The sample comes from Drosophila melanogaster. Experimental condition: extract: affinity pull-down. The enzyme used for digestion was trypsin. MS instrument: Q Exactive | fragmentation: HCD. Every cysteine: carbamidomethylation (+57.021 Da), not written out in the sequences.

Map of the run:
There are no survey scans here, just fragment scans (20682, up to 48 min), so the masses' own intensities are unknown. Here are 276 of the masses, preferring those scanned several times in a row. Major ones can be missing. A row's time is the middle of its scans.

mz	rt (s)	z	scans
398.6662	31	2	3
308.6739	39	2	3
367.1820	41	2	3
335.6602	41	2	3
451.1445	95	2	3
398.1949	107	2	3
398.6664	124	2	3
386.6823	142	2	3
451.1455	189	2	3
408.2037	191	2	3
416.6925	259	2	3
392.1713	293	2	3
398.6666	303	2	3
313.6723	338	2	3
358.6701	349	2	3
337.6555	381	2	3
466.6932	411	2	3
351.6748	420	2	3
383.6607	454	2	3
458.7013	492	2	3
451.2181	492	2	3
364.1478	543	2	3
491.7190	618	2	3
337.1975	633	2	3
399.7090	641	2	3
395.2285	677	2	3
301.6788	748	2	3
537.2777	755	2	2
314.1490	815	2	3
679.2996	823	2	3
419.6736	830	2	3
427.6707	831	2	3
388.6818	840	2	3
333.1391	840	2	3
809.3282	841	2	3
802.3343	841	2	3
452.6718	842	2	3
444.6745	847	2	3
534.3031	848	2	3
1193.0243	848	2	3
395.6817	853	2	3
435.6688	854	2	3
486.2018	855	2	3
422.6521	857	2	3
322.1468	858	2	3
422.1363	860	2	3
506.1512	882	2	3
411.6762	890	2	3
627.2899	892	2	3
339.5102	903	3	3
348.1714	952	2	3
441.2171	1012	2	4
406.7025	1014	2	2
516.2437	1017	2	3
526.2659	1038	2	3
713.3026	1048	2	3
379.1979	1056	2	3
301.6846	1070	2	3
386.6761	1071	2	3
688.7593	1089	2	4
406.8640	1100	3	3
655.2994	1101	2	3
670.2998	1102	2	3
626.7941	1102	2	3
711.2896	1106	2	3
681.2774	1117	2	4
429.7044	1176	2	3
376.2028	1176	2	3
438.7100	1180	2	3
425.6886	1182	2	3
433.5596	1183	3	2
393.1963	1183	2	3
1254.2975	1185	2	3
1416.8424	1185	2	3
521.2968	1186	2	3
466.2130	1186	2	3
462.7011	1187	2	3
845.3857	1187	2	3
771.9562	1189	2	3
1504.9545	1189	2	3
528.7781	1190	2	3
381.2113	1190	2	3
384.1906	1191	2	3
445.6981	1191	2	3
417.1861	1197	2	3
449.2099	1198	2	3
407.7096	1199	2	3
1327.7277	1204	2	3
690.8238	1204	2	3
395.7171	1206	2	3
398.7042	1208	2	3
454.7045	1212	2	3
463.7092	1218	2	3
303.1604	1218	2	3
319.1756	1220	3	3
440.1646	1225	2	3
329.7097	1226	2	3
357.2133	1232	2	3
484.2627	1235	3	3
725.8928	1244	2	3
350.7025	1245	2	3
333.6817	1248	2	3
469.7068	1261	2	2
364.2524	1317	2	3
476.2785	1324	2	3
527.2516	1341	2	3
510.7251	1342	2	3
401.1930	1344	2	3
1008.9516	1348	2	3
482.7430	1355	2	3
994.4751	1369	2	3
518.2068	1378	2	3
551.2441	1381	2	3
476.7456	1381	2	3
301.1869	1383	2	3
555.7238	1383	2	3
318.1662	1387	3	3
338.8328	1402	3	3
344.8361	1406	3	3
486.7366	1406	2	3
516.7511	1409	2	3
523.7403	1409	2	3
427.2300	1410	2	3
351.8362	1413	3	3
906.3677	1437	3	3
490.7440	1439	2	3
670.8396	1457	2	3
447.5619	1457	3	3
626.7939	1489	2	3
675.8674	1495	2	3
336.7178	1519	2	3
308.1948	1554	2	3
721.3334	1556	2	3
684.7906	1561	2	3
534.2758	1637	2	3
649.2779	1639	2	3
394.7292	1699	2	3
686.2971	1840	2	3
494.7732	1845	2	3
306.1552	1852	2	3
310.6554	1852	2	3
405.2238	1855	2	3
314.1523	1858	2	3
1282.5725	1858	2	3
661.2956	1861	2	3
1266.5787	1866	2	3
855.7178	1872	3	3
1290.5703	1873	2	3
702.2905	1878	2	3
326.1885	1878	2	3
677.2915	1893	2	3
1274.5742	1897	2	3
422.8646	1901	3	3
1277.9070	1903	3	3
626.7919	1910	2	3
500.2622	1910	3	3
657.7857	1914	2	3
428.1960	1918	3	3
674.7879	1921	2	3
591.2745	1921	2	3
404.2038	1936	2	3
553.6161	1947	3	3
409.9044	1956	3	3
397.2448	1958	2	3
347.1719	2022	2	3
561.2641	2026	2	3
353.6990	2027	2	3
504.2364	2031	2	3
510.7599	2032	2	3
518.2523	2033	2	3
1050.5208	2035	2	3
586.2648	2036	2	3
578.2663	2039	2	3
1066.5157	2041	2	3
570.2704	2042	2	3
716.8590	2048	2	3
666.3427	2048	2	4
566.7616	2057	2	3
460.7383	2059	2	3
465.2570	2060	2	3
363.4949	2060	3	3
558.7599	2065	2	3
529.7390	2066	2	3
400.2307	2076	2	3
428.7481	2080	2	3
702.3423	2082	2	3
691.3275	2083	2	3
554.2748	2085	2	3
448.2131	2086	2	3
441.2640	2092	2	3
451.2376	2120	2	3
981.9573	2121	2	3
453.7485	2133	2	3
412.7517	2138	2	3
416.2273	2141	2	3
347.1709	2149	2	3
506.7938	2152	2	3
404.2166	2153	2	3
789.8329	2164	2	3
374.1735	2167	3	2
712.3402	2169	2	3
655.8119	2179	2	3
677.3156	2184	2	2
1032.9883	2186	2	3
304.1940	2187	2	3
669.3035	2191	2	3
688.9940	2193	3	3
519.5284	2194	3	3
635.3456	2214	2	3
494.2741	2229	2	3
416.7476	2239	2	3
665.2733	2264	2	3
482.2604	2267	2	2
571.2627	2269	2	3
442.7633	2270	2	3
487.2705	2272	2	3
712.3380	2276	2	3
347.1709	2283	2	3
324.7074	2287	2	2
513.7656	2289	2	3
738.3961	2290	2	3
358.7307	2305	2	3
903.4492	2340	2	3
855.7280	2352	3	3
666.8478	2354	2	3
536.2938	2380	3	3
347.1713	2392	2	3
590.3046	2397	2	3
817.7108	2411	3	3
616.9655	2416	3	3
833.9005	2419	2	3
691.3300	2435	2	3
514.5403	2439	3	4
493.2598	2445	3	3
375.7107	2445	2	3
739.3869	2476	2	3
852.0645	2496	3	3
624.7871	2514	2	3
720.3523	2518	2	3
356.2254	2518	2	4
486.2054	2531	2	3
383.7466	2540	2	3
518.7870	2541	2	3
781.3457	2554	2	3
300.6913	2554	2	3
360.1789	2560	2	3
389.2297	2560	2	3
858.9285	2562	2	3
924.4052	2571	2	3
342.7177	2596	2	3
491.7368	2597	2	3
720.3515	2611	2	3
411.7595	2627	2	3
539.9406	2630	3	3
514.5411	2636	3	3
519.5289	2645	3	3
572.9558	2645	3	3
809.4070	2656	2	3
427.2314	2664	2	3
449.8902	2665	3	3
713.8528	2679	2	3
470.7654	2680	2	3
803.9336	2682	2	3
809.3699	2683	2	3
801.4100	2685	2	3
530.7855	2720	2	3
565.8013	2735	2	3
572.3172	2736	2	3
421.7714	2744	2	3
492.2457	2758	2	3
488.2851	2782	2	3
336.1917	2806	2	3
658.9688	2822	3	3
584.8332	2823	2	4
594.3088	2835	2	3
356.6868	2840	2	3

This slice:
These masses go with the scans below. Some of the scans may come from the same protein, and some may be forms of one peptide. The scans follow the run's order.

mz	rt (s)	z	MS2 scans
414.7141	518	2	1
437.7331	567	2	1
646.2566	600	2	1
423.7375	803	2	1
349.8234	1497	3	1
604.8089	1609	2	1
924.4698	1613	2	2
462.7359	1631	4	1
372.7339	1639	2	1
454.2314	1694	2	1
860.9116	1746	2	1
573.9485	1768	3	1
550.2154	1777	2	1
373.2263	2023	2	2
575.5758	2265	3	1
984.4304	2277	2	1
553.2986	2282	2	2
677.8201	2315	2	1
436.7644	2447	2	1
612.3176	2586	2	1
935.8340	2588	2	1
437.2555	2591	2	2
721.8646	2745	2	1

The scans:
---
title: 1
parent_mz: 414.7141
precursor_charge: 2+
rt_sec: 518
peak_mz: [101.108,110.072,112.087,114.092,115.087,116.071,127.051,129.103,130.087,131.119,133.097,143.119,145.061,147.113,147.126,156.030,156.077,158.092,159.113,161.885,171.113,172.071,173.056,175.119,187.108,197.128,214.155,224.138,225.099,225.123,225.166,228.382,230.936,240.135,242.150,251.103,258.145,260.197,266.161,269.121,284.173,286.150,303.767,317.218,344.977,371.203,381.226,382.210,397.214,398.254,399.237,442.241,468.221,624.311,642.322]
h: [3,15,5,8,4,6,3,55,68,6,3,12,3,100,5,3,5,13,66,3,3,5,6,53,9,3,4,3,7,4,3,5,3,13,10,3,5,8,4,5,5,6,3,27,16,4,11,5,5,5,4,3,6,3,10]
Sequences that fit:
#1 SVAEASHK - 99%
Peak annotations:
m/z 147.113: y1
m/z 130.087: y1-NH3
m/z 159.113: a2
m/z 129.103: y1-H2O
m/z 110.072: immonium H
m/z 240.135: b3-H2O
m/z 143.119: VA-CO internal
m/z 642.322: y6
m/z 187.108: b2
m/z 225.099: SH internal
m/z 284.173: y2
m/z 258.145: b3
m/z 266.161: y2-H2O
m/z 371.203: y3
m/z 171.113: VA internal
m/z 442.241: y4
m/z 101.108: immonium K
m/z 624.311: y6-H2O

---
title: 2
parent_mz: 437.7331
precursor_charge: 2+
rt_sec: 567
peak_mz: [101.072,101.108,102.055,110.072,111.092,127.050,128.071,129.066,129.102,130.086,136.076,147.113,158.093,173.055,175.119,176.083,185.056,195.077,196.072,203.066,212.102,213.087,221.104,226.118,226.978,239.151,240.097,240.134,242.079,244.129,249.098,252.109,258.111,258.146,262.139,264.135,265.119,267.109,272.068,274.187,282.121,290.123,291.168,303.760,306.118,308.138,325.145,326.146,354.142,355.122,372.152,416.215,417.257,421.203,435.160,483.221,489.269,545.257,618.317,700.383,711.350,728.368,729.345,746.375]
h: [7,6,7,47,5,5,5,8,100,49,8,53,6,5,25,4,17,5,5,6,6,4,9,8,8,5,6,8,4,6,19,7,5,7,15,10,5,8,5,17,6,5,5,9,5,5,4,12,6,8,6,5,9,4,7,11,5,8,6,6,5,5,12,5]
Sequences that fit:
#1 KQENLDK - 99%
Peak annotations:
m/z 129.102: y1-H2O
m/z 147.113: y1
m/z 130.086: y1-NH3
m/z 262.139: y2
m/z 729.345: y6-NH3
m/z 483.221: b4-NH3
m/z 240.134: b2-NH3
m/z 102.055: immonium E
m/z 101.072: immonium Q
m/z 244.129: y2-H2O
m/z 101.108: a1
m/z 372.152: QEN internal
m/z 354.142: QEN-H2O internal
m/z 618.317: y5
m/z 728.368: b6
m/z 239.151: b2-H2O
m/z 711.350: b6-NH3
m/z 746.375: y6
m/z 489.269: y4

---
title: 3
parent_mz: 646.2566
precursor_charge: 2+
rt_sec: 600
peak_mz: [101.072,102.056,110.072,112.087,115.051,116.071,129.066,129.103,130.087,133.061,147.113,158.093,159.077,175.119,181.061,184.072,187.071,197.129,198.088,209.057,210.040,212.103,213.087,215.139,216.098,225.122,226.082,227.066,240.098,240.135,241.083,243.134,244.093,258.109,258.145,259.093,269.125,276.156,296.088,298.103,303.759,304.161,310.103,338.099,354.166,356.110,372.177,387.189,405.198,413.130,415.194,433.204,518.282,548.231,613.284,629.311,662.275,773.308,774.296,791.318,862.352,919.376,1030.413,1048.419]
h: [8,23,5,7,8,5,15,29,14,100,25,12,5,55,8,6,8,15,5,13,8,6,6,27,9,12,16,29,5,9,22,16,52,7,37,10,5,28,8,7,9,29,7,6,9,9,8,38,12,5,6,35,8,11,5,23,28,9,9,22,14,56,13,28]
Sequences that fit:
#1 DQEGAENDEER - 99%
Peak annotations:
m/z 919.376: y8
m/z 175.119: y1
m/z 244.093: b2
m/z 433.204: y3
m/z 227.066: b2-NH3
m/z 304.161: y2
m/z 1048.419: y9
m/z 662.275: y5
m/z 102.056: immonium E
m/z 791.318: y6
m/z 241.083: EE-H2O internal
m/z 226.082: b2-H2O
m/z 129.066: GA internal
m/z 862.352: y7
m/z 1030.413: y9-H2O
m/z 158.093: y1-NH3
m/z 548.231: y4
m/z 259.093: EE internal
m/z 356.110: b3-NH3
m/z 774.296: y6-NH3
m/z 773.308: y6-H2O
m/z 216.098: a2
m/z 101.072: immonium Q
m/z 187.071: EG internal
m/z 258.109: QE internal
m/z 112.087: immonium R-NH3
m/z 415.194: y3-H2O
m/z 413.130: b4-NH3
m/z 159.077: EG-CO internal
m/z 240.098: QE-H2O internal

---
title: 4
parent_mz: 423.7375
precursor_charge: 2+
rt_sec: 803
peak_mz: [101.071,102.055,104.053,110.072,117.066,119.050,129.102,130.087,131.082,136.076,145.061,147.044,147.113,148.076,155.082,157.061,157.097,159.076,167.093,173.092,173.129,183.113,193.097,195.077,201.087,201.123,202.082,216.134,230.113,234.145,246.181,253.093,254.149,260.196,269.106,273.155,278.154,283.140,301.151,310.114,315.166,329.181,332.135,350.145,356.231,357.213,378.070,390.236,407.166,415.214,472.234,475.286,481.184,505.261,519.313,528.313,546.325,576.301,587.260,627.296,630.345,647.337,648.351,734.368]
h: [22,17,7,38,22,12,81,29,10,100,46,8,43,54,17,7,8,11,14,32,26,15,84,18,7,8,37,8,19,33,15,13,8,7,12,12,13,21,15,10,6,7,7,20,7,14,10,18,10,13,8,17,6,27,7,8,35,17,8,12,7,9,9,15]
Sequences that fit:
#1 SGGVATQVK - 99%
Peak annotations:
m/z 129.102: y1-H2O
m/z 145.061: b2
m/z 147.113: y1
m/z 202.082: b3
m/z 546.325: y5
m/z 130.087: y1-NH3
m/z 117.066: a2
m/z 101.071: immonium Q
m/z 283.140: b4-H2O
m/z 475.286: y4
m/z 301.151: b4
m/z 246.181: y2
m/z 357.213: y3-NH3
m/z 273.155: a4
m/z 528.313: y5-H2O
m/z 329.181: TQV internal
m/z 356.231: y3-H2O

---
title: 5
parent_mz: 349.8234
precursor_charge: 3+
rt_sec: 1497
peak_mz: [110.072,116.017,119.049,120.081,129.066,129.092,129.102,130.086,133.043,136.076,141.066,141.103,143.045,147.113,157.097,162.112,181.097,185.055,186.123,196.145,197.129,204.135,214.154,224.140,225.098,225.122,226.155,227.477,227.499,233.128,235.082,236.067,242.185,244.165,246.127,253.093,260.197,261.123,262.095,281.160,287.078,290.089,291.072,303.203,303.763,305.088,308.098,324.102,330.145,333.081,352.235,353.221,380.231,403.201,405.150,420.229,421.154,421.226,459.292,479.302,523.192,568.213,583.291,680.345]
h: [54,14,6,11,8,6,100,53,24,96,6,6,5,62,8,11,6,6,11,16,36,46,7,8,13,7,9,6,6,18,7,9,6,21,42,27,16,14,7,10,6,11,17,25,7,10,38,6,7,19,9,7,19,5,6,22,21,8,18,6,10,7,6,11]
Sequences that fit:
#1 DDHPYCIK - 95%
Peak annotations:
m/z 129.102: y1-H2O
m/z 136.076: immonium Y
m/z 147.113: y1
m/z 110.072: immonium H
m/z 130.086: y1-NH3
m/z 133.043: immonium C(cam)
m/z 420.229: y3
m/z 421.154: PYC internal
m/z 260.197: y2
m/z 680.345: y5
m/z 583.291: y4
m/z 242.185: y2-H2O
m/z 403.201: y3-NH3

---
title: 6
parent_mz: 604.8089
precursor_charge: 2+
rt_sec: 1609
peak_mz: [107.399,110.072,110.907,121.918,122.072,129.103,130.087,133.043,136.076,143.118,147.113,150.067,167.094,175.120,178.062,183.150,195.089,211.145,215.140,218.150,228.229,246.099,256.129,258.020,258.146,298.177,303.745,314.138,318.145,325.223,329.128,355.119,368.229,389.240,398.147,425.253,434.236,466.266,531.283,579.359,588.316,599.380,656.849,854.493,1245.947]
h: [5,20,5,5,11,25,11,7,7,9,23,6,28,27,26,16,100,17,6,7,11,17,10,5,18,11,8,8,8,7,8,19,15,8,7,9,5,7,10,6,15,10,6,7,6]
Sequences that fit:
#1 GHCPASPIIEK - 98%
Peak annotations:
m/z 195.089: b2
m/z 167.094: a2
m/z 129.103: y1-H2O
m/z 147.113: y1
m/z 110.072: immonium H
m/z 355.119: b3
m/z 258.146: y2-H2O
m/z 211.145: PI internal
m/z 183.150: PI-CO internal
m/z 298.177: SPI internal
m/z 130.087: y1-NH3
m/z 256.129: PAS internal
m/z 599.380: y5
m/z 329.128: CPA internal
m/z 389.240: y3
m/z 466.266: PASPI internal
m/z 854.493: y8
m/z 133.043: immonium C(cam)

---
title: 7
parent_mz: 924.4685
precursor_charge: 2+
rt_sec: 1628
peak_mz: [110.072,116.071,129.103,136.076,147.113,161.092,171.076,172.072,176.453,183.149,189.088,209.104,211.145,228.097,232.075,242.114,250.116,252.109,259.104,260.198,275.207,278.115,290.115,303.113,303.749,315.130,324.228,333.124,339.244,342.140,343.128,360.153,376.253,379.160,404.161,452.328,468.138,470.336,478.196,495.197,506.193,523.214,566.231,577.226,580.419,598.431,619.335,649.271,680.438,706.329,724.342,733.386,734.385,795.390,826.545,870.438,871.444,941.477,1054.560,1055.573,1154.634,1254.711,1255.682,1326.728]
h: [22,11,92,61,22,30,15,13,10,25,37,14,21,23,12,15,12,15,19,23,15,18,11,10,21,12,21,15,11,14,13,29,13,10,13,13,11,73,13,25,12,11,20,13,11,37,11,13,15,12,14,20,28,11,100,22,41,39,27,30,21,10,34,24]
Sequences that fit:
#1 TSGNYATVIAHNQDTKK - 99%
Peak annotations:
m/z 129.103: y1-H2O
m/z 136.076: immonium Y
m/z 941.477: y8
m/z 189.088: b2
m/z 161.092: a2
m/z 360.153: b4
m/z 1054.560: y9
m/z 495.197: HNQD internal
m/z 228.097: b3-H2O
m/z 110.072: immonium H
m/z 147.113: y1
m/z 870.438: y7
m/z 733.386: y6
m/z 259.104: SGN internal
m/z 275.207: y2
m/z 171.076: b2-H2O
m/z 342.140: b4-H2O
m/z 577.226: b6-NH3
m/z 343.128: b4-NH3
m/z 376.253: y3
m/z 506.193: b5-NH3
m/z 523.214: b5
m/z 619.335: y5

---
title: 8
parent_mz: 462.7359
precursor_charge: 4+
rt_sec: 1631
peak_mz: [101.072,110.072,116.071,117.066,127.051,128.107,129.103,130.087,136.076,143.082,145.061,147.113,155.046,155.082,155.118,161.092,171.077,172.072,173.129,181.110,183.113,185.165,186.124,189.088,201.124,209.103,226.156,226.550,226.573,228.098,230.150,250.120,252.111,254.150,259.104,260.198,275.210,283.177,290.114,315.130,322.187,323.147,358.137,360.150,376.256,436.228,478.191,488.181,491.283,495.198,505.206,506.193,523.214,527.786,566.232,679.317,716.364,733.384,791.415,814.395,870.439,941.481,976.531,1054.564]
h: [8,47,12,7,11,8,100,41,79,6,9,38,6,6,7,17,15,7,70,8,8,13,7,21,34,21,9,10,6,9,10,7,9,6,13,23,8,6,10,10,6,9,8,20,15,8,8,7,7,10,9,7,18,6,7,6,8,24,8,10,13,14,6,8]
The same neutral mass as scan 7, at another charge and at about the same time. The peaks in common include that scan's b5, y1, y2, y3, y6, y7, y8 and y9.
Sequences that fit:
#1 TSGNYATVIAHNQDTKK - 99%
Peak annotations:
m/z 129.103: y1-H2O
m/z 136.076: immonium Y
m/z 173.129: TV-CO internal
m/z 110.072: immonium H
m/z 130.087: y1-NH3
m/z 147.113: y1
m/z 201.124: TV internal
m/z 733.384: y6
m/z 189.088: b2
m/z 209.103: AH internal
m/z 360.150: b4
m/z 523.214: b5
m/z 161.092: a2
m/z 376.256: y3
m/z 171.077: b2-H2O
m/z 941.481: y8
m/z 259.104: SGN internal
m/z 870.439: y7
m/z 127.051: SG-H2O internal
m/z 230.150: TK internal
m/z 495.198: HNQD internal
m/z 228.098: b3-H2O
m/z 252.111: HN internal
m/z 145.061: SG internal
m/z 505.206: b5-H2O
m/z 323.147: AHN internal
m/z 101.072: immonium Q
m/z 1054.564: y9
m/z 275.210: y2
m/z 436.228: IAHN internal
m/z 181.110: AH-CO internal
m/z 716.364: y6-NH3
m/z 183.113: TV-H2O internal
m/z 358.137: NQD internal
m/z 506.193: b5-NH3
m/z 117.066: SG-CO internal
m/z 172.072: GN internal
m/z 491.283: y4
m/z 322.187: IAH internal
m/z 527.786: y9++

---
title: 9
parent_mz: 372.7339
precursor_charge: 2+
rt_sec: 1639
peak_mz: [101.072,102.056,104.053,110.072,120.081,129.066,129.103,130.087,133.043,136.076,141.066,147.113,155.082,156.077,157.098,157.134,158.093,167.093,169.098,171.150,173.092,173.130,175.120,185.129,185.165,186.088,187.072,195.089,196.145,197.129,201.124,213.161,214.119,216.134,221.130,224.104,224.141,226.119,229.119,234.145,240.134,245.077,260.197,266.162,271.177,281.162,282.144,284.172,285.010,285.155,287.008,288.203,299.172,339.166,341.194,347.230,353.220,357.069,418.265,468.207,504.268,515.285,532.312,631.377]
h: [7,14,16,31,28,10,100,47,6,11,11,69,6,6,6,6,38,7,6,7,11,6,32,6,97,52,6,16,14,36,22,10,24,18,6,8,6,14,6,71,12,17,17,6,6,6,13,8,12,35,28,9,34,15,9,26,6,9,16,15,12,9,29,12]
Sequences that fit:
#1 LVNALSK - 95%
Peak annotations:
m/z 129.103: y1-H2O
m/z 185.165: a2
m/z 234.145: y2
m/z 147.113: y1
m/z 130.087: y1-NH3
m/z 285.155: VNA internal
m/z 299.172: NAL internal
m/z 532.312: y5
m/z 347.230: y3
m/z 201.124: y4-NH3++
m/z 216.134: y2-H2O
m/z 418.265: y4
m/z 631.377: y6
m/z 213.161: b2
m/z 515.285: y5-NH3

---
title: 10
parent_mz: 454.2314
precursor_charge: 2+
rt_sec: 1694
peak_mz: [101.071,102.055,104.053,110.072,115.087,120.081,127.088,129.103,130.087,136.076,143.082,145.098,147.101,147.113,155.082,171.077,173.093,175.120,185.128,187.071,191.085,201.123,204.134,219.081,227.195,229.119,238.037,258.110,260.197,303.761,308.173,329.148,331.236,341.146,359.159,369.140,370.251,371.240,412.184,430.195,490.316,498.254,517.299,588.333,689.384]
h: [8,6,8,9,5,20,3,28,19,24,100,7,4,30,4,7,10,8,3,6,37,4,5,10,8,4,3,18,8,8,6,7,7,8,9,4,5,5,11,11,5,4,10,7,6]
Sequences that fit:
#1 SMTAADAIK - 99%
Peak annotations:
m/z 191.085: a2
m/z 147.113: y1
m/z 129.103: y1-H2O
m/z 130.087: y1-NH3
m/z 258.110: AAD internal
m/z 219.081: b2
m/z 517.299: y5
m/z 359.159: TAAD internal
m/z 260.197: y2
m/z 104.053: immonium M
m/z 588.333: y6
m/z 329.148: AADA internal
m/z 331.236: y3
m/z 689.384: y7

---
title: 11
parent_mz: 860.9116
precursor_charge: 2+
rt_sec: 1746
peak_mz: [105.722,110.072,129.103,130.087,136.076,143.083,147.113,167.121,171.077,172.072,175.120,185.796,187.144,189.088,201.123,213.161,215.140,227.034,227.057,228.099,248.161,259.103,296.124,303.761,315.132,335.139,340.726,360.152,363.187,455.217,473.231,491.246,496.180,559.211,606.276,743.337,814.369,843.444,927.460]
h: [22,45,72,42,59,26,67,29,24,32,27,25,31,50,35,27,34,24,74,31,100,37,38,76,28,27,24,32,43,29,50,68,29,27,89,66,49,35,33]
Relative to scan 8, this peptide measures about 127.11 Da lighter. Recurring here: scan 8's b2, b4 and y1. Shifted by that mass: that scan's y6 to 606.276 (y5 here), y7 to 743.337 (y6 here), y8 to 814.369 (y7 here), y9 to 927.460 (y8 here).
Sequences that fit:
#1 TSGNYATVIAHN(deam)QDTK - 95%
Peak annotations:
m/z 248.161: y2
m/z 606.276: y5
m/z 129.103: y1-H2O
m/z 491.246: y4
m/z 147.113: y1
m/z 743.337: y6
m/z 136.076: immonium Y
m/z 189.088: b2
m/z 473.231: y4-H2O
m/z 814.369: y7
m/z 110.072: immonium H
m/z 363.187: y3
m/z 130.087: y1-NH3
m/z 259.103: SGN internal
m/z 201.123: TV internal
m/z 927.460: y8
m/z 172.072: GN internal
m/z 360.152: b4
m/z 228.099: b3-H2O
m/z 496.180: HN(deam)QD internal
m/z 213.161: VI internal
m/z 171.077: b2-H2O

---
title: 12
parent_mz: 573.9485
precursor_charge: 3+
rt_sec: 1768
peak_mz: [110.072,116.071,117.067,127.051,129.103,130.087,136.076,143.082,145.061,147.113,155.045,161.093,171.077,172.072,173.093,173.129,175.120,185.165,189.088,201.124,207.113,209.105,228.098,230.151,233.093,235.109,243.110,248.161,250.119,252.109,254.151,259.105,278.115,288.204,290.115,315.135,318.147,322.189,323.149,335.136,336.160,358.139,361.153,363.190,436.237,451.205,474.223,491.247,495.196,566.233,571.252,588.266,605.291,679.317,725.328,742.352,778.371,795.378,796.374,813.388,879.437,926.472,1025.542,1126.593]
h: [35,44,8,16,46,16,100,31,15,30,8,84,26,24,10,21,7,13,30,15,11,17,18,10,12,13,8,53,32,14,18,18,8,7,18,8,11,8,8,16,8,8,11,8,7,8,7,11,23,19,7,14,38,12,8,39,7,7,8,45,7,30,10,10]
Relative to scan 11, this peptide measures about 0.98 Da lighter. Recurring here: scan 11's b2, y1, y2, y3 and y4. Moved by the same mass: that scan's y5 to 605.291, y6 to 742.352, y7 to 813.388, y8 to 926.472.
Sequences that fit:
#1 TSGNYATVIAHNQDTK - 99%
Peak annotations:
m/z 136.076: immonium Y
m/z 161.093: a2
m/z 248.161: y2
m/z 129.103: y1-H2O
m/z 813.388: y7
m/z 116.071: y2-NH3++
m/z 742.352: y6
m/z 605.291: y5
m/z 110.072: immonium H
m/z 250.119: NY-CO internal
m/z 189.088: b2
m/z 926.472: y8
m/z 147.113: y1
m/z 171.077: b2-H2O
m/z 172.072: GN internal
m/z 495.196: HNQD internal
m/z 173.129: TV-CO internal
m/z 228.098: b3-H2O
m/z 259.105: SGN internal
m/z 209.105: AH internal
m/z 127.051: SG-H2O internal
m/z 335.136: GNY internal
m/z 130.087: y1-NH3
m/z 145.061: SG internal
m/z 201.124: TV internal
m/z 252.109: HN internal
m/z 588.266: y5-NH3
m/z 235.109: YA internal
m/z 207.113: YA-CO internal
m/z 491.247: y4
m/z 1126.593: y10
m/z 1025.542: y9
m/z 230.151: y2-H2O
m/z 173.093: y3-H2O++
m/z 322.189: IAH internal
m/z 363.190: y3
m/z 725.328: y6-NH3
m/z 278.115: NY internal
m/z 451.205: AHNQ internal
m/z 358.139: NQD internal
m/z 323.149: AHN internal
m/z 117.067: SG-CO internal
m/z 243.110: NQ internal
m/z 474.223: y4-NH3
m/z 778.371: b15-H2O++
m/z 795.378: y7-H2O

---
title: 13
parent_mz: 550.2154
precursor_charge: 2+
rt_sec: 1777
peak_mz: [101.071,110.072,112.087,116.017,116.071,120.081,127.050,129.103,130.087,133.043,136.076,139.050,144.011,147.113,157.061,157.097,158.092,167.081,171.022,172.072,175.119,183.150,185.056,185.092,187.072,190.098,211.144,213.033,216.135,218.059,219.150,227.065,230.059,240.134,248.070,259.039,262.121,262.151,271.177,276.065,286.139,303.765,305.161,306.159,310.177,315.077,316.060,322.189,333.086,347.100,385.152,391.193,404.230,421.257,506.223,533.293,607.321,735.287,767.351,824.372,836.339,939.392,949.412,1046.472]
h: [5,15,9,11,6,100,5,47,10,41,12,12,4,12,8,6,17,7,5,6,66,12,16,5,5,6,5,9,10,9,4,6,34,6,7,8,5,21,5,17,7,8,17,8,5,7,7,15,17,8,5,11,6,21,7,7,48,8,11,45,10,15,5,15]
Sequences that fit:
#1 CDGCGEVFR - 90%
Peak annotations:
m/z 120.081: immonium F
m/z 175.119: y1
m/z 607.321: y5
m/z 824.372: y7
m/z 133.043: a1
m/z 421.257: y3
m/z 276.065: b2
m/z 158.092: y1-NH3
m/z 305.161: y2-NH3
m/z 333.086: b3
m/z 322.189: y2
m/z 939.392: y8
m/z 767.351: y6
m/z 112.087: immonium R-NH3
m/z 218.059: GC internal
m/z 347.100: CGE internal
m/z 315.077: b3-H2O
m/z 286.139: GEV internal
m/z 248.070: a2
m/z 404.230: y3-NH3
m/z 187.072: GE internal

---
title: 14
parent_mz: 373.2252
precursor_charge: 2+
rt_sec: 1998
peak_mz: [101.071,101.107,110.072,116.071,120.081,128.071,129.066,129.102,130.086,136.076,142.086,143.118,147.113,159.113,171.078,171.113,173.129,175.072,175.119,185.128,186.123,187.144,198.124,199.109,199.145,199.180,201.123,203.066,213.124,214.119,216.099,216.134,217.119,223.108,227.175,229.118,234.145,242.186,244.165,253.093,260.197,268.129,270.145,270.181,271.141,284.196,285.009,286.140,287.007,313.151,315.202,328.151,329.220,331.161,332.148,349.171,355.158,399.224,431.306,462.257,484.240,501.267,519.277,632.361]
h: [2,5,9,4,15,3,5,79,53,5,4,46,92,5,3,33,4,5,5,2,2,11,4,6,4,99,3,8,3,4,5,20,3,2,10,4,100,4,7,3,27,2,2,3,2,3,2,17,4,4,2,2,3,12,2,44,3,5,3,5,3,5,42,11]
Sequences that fit:
#1 IIGIDSK - 95%
Peak annotations:
m/z 234.145: y2
m/z 199.180: a2
m/z 147.113: y1
m/z 129.102: y1-H2O
m/z 130.086: y1-NH3
m/z 143.118: IG-CO internal
m/z 349.171: y3
m/z 519.277: y5
m/z 171.113: IG internal
m/z 216.134: y2-H2O
m/z 286.140: GID internal
m/z 331.161: y3-H2O
m/z 632.361: y6
m/z 227.175: b2
m/z 203.066: DS internal
m/z 501.267: y5-H2O
m/z 175.072: DS-CO internal
m/z 462.257: y4
m/z 101.107: immonium K
m/z 399.224: IGID internal
m/z 229.118: ID internal
m/z 217.119: y2-NH3
m/z 284.196: b3
m/z 201.123: ID-CO internal
m/z 332.148: y3-NH3

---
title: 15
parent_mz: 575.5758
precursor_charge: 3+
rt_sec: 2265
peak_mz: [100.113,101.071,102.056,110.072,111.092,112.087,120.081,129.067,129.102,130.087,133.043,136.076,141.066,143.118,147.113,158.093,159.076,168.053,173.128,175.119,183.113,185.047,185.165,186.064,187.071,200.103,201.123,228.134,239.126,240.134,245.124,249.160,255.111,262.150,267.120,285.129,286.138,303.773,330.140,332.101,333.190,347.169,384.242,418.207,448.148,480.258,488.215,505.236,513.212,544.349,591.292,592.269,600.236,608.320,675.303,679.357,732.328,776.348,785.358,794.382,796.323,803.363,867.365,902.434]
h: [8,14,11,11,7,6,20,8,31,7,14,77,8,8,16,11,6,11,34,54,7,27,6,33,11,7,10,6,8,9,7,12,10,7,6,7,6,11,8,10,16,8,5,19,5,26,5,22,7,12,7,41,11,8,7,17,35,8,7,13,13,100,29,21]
Sequences that fit:
#1 IYCGNCYDAQFASR - 99%
Peak annotations:
m/z 136.076: immonium Y
m/z 175.119: y1
m/z 480.258: y4
m/z 120.081: immonium F
m/z 679.357: y6
m/z 333.190: y3
m/z 133.043: immonium C(cam)
m/z 101.071: immonium Q
m/z 794.382: y7
m/z 249.160: a2
m/z 158.093: y1-NH3
m/z 332.101: CGN internal
m/z 608.320: y5
m/z 591.292: y5-NH3
m/z 245.124: y2-NH3
m/z 262.150: y2
m/z 112.087: immonium R-NH3

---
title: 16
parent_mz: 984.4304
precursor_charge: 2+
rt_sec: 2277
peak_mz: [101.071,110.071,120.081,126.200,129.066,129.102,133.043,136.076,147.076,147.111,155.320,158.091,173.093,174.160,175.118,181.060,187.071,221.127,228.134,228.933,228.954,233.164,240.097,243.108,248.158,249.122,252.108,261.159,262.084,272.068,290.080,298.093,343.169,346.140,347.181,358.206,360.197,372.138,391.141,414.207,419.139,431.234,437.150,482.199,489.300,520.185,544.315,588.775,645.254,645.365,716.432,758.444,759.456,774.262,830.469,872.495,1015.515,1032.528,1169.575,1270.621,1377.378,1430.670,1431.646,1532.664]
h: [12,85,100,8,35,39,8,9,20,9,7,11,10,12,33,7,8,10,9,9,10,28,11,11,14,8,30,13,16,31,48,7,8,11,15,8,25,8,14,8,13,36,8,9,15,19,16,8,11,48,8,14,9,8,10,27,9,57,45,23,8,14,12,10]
Sequences that fit:
#1 ECFTCTHCNITLAGQR - 99%
Peak annotations:
m/z 120.081: immonium F
m/z 110.071: immonium H
m/z 1032.528: y9
m/z 290.080: b2
m/z 645.365: y6
m/z 1169.575: y10
m/z 431.234: y4
m/z 129.066: AG internal
m/z 175.118: y1
m/z 272.068: b2-H2O
m/z 872.495: y8
m/z 360.197: y3
m/z 1270.621: y11
m/z 520.185: b4-H2O
m/z 262.084: a2
m/z 544.315: y5
m/z 1430.670: y12
m/z 758.444: y7
m/z 419.139: b3-H2O
m/z 101.071: immonium Q
m/z 158.091: y1-NH3
m/z 221.127: FT-CO internal
m/z 1015.515: y9-NH3
m/z 228.134: NI internal
m/z 437.150: b3
m/z 133.043: immonium C(cam)
m/z 414.207: y4-NH3
m/z 343.169: y3-NH3
m/z 249.122: FT internal
m/z 298.093: HC internal

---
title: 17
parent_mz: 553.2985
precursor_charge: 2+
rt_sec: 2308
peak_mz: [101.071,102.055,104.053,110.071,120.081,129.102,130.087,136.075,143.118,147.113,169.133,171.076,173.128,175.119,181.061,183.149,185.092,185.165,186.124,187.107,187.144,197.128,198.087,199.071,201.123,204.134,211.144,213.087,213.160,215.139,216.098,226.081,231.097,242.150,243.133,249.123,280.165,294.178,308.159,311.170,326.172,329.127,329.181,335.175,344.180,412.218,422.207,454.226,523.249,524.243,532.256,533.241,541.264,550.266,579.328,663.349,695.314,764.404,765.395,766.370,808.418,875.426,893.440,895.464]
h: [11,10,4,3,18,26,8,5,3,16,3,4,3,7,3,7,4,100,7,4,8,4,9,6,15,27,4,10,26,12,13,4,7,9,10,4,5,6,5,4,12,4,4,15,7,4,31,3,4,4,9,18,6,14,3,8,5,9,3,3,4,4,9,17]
Sequences that fit:
#1 VLETIQSMGK - 99%
Peak annotations:
m/z 185.165: a2
m/z 422.207: y4
m/z 204.134: y2
m/z 213.160: b2
m/z 129.102: y1-H2O
m/z 533.241: y5-NH3
m/z 147.113: y1
m/z 335.175: y3
m/z 550.266: y5
m/z 216.098: QS internal
m/z 215.139: TI internal
m/z 326.172: LET-H2O internal
m/z 101.071: immonium Q
m/z 243.133: LE internal
m/z 213.087: ET-H2O internal
m/z 102.055: immonium E
m/z 893.440: y8
m/z 198.087: QS-H2O internal
m/z 764.404: y7
m/z 242.150: IQ internal
m/z 532.256: y5-H2O
m/z 187.144: TI-CO internal
m/z 663.349: y6
m/z 130.087: y1-NH3
m/z 231.097: ET internal
m/z 186.124: y2-H2O
m/z 344.180: LET internal
m/z 875.426: y8-H2O
m/z 311.170: IQS-H2O internal
m/z 104.053: immonium M
m/z 197.128: TI-H2O internal
m/z 329.181: IQS internal
m/z 187.107: y2-NH3

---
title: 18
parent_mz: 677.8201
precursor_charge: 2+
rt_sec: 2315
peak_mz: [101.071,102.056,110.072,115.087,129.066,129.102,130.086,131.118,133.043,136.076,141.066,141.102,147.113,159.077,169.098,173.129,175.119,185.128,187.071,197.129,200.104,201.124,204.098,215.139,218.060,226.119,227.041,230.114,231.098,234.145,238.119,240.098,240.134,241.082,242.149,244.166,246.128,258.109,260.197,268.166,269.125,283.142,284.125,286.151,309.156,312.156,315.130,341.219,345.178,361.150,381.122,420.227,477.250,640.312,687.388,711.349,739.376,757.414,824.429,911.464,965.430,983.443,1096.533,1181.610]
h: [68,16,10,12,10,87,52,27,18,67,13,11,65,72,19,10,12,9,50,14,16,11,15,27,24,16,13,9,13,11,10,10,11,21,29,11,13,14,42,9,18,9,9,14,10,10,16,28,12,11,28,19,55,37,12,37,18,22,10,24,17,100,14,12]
Sequences that fit:
#1 DAQESLAYGCIK - 99%
Peak annotations:
m/z 129.102: y1-H2O
m/z 159.077: a2
m/z 101.071: immonium Q
m/z 136.076: immonium Y
m/z 147.113: y1
m/z 477.250: y4
m/z 130.086: y1-NH3
m/z 187.071: b2
m/z 260.197: y2
m/z 640.312: y5
m/z 711.349: y6
m/z 381.122: YGC internal
m/z 911.464: y8
m/z 420.227: y3
m/z 133.043: immonium C(cam)
m/z 315.130: b3
m/z 102.056: immonium E
m/z 824.429: y7

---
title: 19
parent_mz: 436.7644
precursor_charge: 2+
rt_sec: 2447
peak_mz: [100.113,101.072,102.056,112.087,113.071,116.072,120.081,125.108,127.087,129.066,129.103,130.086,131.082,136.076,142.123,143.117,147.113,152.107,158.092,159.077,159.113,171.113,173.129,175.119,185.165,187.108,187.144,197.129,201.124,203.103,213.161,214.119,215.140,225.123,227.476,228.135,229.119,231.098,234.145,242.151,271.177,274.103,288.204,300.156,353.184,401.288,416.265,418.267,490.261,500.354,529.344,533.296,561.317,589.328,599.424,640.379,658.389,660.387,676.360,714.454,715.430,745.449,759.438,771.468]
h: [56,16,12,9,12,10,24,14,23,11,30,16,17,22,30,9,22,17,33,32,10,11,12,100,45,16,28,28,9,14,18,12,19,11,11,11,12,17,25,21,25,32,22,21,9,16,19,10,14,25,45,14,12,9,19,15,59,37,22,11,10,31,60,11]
Sequences that fit:
#1 TGDVVLIR - 99%
Peak annotations:
m/z 175.119: y1
m/z 158.092: y1-NH3
m/z 274.103: b3
m/z 159.077: b2
m/z 271.177: y2-NH3
m/z 500.354: y4
m/z 288.204: y2
m/z 599.424: y5
m/z 131.082: a2
m/z 401.288: y3
m/z 714.454: y6
m/z 771.468: y7
m/z 112.087: immonium R-NH3
Another precursor seems to contribute: LTELQLR/2 at m/z 436.76, with b2 215.140, y3 416.265, y4 529.344, y5 658.389, y6 759.438

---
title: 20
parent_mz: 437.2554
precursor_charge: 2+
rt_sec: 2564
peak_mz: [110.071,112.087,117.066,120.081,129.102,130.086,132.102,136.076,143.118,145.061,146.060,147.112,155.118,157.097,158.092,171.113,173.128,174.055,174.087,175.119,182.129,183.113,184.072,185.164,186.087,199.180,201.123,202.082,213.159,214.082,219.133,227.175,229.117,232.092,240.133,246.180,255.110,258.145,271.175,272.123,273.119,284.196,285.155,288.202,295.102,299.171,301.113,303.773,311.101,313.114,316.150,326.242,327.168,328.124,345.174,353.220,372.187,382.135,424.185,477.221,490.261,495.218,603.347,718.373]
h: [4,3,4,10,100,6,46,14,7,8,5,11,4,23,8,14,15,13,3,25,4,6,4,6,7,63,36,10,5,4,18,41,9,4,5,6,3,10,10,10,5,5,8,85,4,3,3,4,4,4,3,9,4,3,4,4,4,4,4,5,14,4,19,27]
Sequences that fit:
#1 IIVANSGSL - 98%
Peak annotations:
m/z 199.180: a2
m/z 132.102: y1
m/z 227.175: b2
m/z 201.123: y2-H2O
m/z 219.133: y2
m/z 258.145: y3-H2O
m/z 326.242: b3
m/z 285.155: VAN internal
m/z 477.221: y5
m/z 273.119: ANS internal
m/z 284.196: IVA internal
m/z 232.092: SGS internal
m/z 372.187: VANS internal
m/z 345.174: y4-H2O
m/z 214.082: SGS-H2O internal
m/z 255.110: ANS-H2O internal
Another precursor seems to contribute: GVDLSDLR/2 at m/z 437.74, with b2 157.097, y1 175.119, b3 272.123, y2 288.202, y4 490.261, y5 603.347, y6 718.373

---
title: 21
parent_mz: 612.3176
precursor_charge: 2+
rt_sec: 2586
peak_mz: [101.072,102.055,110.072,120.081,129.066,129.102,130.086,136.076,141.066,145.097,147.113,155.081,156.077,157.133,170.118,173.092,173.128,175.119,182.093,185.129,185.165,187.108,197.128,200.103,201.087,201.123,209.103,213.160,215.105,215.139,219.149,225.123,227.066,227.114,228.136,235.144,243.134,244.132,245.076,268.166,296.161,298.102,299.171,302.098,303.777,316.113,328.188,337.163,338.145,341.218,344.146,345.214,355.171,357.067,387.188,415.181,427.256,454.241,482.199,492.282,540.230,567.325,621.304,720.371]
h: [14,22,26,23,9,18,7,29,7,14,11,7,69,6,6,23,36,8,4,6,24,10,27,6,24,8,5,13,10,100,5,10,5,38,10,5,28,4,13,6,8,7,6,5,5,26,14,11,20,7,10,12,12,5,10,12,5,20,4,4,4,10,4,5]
Sequences that fit:
#1 ELAEDVIVQAH - 99%
Peak annotations:
m/z 215.139: a2
m/z 156.077: y1
m/z 227.114: y2
m/z 243.134: b2
m/z 316.113: AED internal
m/z 110.072: immonium H
m/z 102.055: a1
m/z 454.241: y4
m/z 338.145: y3-NH3
m/z 328.188: DVI internal
m/z 101.072: immonium Q
m/z 355.171: y3
m/z 415.181: AEDV internal
m/z 337.163: y3-H2O
m/z 225.123: b2-H2O
m/z 344.146: EDV internal
m/z 567.325: y5
m/z 296.161: b3-H2O
m/z 341.218: IVQ internal
m/z 298.102: AED-H2O internal
m/z 299.171: VQA internal
m/z 427.256: DVIV internal
m/z 209.103: y2-H2O
m/z 540.230: b5-H2O

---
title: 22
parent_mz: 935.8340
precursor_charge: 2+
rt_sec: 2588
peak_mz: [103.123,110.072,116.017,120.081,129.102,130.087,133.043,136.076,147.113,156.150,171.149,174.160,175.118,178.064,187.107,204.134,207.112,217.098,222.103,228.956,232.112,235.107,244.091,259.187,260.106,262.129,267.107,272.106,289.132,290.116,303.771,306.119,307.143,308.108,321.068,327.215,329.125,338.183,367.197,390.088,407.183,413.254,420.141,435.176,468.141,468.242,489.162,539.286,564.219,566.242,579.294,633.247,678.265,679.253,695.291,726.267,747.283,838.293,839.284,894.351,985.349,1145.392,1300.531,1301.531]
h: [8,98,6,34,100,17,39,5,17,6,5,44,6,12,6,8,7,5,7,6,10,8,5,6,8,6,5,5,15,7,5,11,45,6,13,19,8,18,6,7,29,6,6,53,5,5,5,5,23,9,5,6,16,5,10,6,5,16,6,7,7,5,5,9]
Sequences that fit:
#1 (pyro)-QWHENCFCCCVCK - 99%
Peak annotations:
m/z 129.102: y1-H2O
m/z 110.072: immonium H
m/z 435.176: b3
m/z 307.143: y2
m/z 133.043: immonium C(cam)
m/z 120.081: immonium F
m/z 407.183: a3
m/z 564.219: b4
m/z 147.113: y1
m/z 130.087: y1-NH3
m/z 838.293: b6
m/z 678.265: b5
m/z 289.132: y2-H2O
m/z 321.068: CC internal
m/z 232.112: CV-CO internal
m/z 566.242: y4
m/z 260.106: CV internal
m/z 290.116: y2-NH3
m/z 726.267: y5
m/z 308.108: CF internal
m/z 1145.392: b8
m/z 267.107: HE internal
m/z 244.091: EN internal

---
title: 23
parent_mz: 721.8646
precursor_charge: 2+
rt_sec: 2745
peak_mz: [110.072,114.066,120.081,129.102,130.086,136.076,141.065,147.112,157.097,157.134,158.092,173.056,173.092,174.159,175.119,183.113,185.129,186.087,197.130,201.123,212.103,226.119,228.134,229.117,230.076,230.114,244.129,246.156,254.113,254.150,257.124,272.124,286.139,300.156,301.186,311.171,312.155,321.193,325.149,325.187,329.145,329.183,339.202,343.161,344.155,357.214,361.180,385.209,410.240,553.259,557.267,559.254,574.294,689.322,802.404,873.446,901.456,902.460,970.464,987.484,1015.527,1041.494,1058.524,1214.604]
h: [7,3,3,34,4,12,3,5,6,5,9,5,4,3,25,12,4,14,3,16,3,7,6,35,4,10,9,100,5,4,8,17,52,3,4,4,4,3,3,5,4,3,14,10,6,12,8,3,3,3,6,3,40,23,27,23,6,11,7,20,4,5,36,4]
Sequences that fit:
#1 LDGVANALDNVDAR - 99%
Peak annotations:
m/z 246.156: y2
m/z 286.139: b3
m/z 574.294: y5
m/z 1058.524: y10
m/z 229.117: b2
m/z 129.102: GV-CO internal
m/z 802.404: y7
m/z 175.119: y1
m/z 873.446: y8
m/z 689.322: y6
m/z 987.484: y9
m/z 272.124: DGV internal
m/z 201.123: a2
m/z 186.087: AN internal
m/z 357.214: a4
m/z 343.161: LDN internal
m/z 158.092: y1-NH3
m/z 257.124: ANA internal
m/z 361.180: y3
m/z 970.464: y9-NH3
m/z 557.267: y5-NH3
m/z 344.155: y3-NH3
m/z 157.097: GV internal
m/z 228.134: GVA internal
m/z 157.134: AL-CO internal
m/z 1041.494: y10-NH3
m/z 173.056: DG internal
m/z 1214.604: y12
m/z 230.076: DN internal
m/z 329.145: DNV internal
m/z 185.129: AL internal
m/z 553.259: b6-NH3
m/z 300.156: ALD internal
m/z 385.209: b4

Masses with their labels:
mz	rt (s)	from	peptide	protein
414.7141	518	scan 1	SVAEASHK	Rpn6
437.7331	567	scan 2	KQENLDK	Kyat
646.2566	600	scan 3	DQEGAENDEER	Rpn6
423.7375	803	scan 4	SGGVATQVK	Uba1
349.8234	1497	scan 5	DDHPYCIK	Lmpt
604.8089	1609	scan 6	GHCPASPIIEK	ArgRS
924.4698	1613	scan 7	TSGNYATVIAHNQDTKK	RpL8
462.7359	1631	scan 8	TSGNYATVIAHNQDTKK	RpL8
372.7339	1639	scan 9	LVNALSK	Kyat
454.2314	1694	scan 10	SMTAADAIK	Uba1
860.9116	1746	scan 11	TSGNYATVIAHN(deam)QDTK	RpL8
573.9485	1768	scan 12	TSGNYATVIAHNQDTK	RpL8
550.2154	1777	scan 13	CDGCGEVFR	Lmpt
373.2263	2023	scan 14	IIGIDSK	Lmpt
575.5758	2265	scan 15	IYCGNCYDAQFASR	Lmpt
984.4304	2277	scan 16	ECFTCTHCNITLAGQR	Lmpt
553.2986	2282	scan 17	VLETIQSMGK	Rpn6
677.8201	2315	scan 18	DAQESLAYGCIK	ArgRS
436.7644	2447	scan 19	TGDVVLIR	mRpS17
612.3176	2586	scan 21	ELAEDVIVQAH	Rpn6
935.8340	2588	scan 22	(pyro)-QWHENCFCCCVCK	Lmpt
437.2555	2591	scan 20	IIVANSGSL	Cyp1
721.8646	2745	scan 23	LDGVANALDNVDAR	Uba1

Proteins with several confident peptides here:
- Scans 1, 3, 17 and 21: 4 peptides of 26S proteasome non-ATPase regulatory subunit 11 (Rpn6, Q7KLV9). These scans cover residues 32-42, 289-296, 312-322 and 400-409 of its 422 residues.
- Scans 2 and 9: 2 peptides of FI04487p (Kyat, Q8SXC2). These scans cover residues 106-112 and 435-441 of its 450 residues.
- Scans 4, 10 and 23: 3 peptides of E1 ubiquitin-activating enzyme (Uba1, Q8T0L3). These scans cover residues 433-441, 664-672 and 703-716 of its 1191 residues.
- Scans 5, 13, 14, 15, 16 and 22: 6 peptides of Limpet, isoform J (Lmpt, M9MRX0). These scans cover residues 731-738, 754-760, 795-817, 829-841 and 892-907 of its 989 residues.
- Scans 6 and 18: 2 peptides of Probable arginine--tRNA ligase, cytoplasmic (ArgRS, Q9VXN4). These scans cover residues 148-158 and 499-510 of its 665 residues.
- Scans 7, 8, 11 and 12: 2 peptides of Large ribosomal subunit protein uL2 (RpL8, Q9V3G1). These scans cover residues 129-145 of its 256 residues.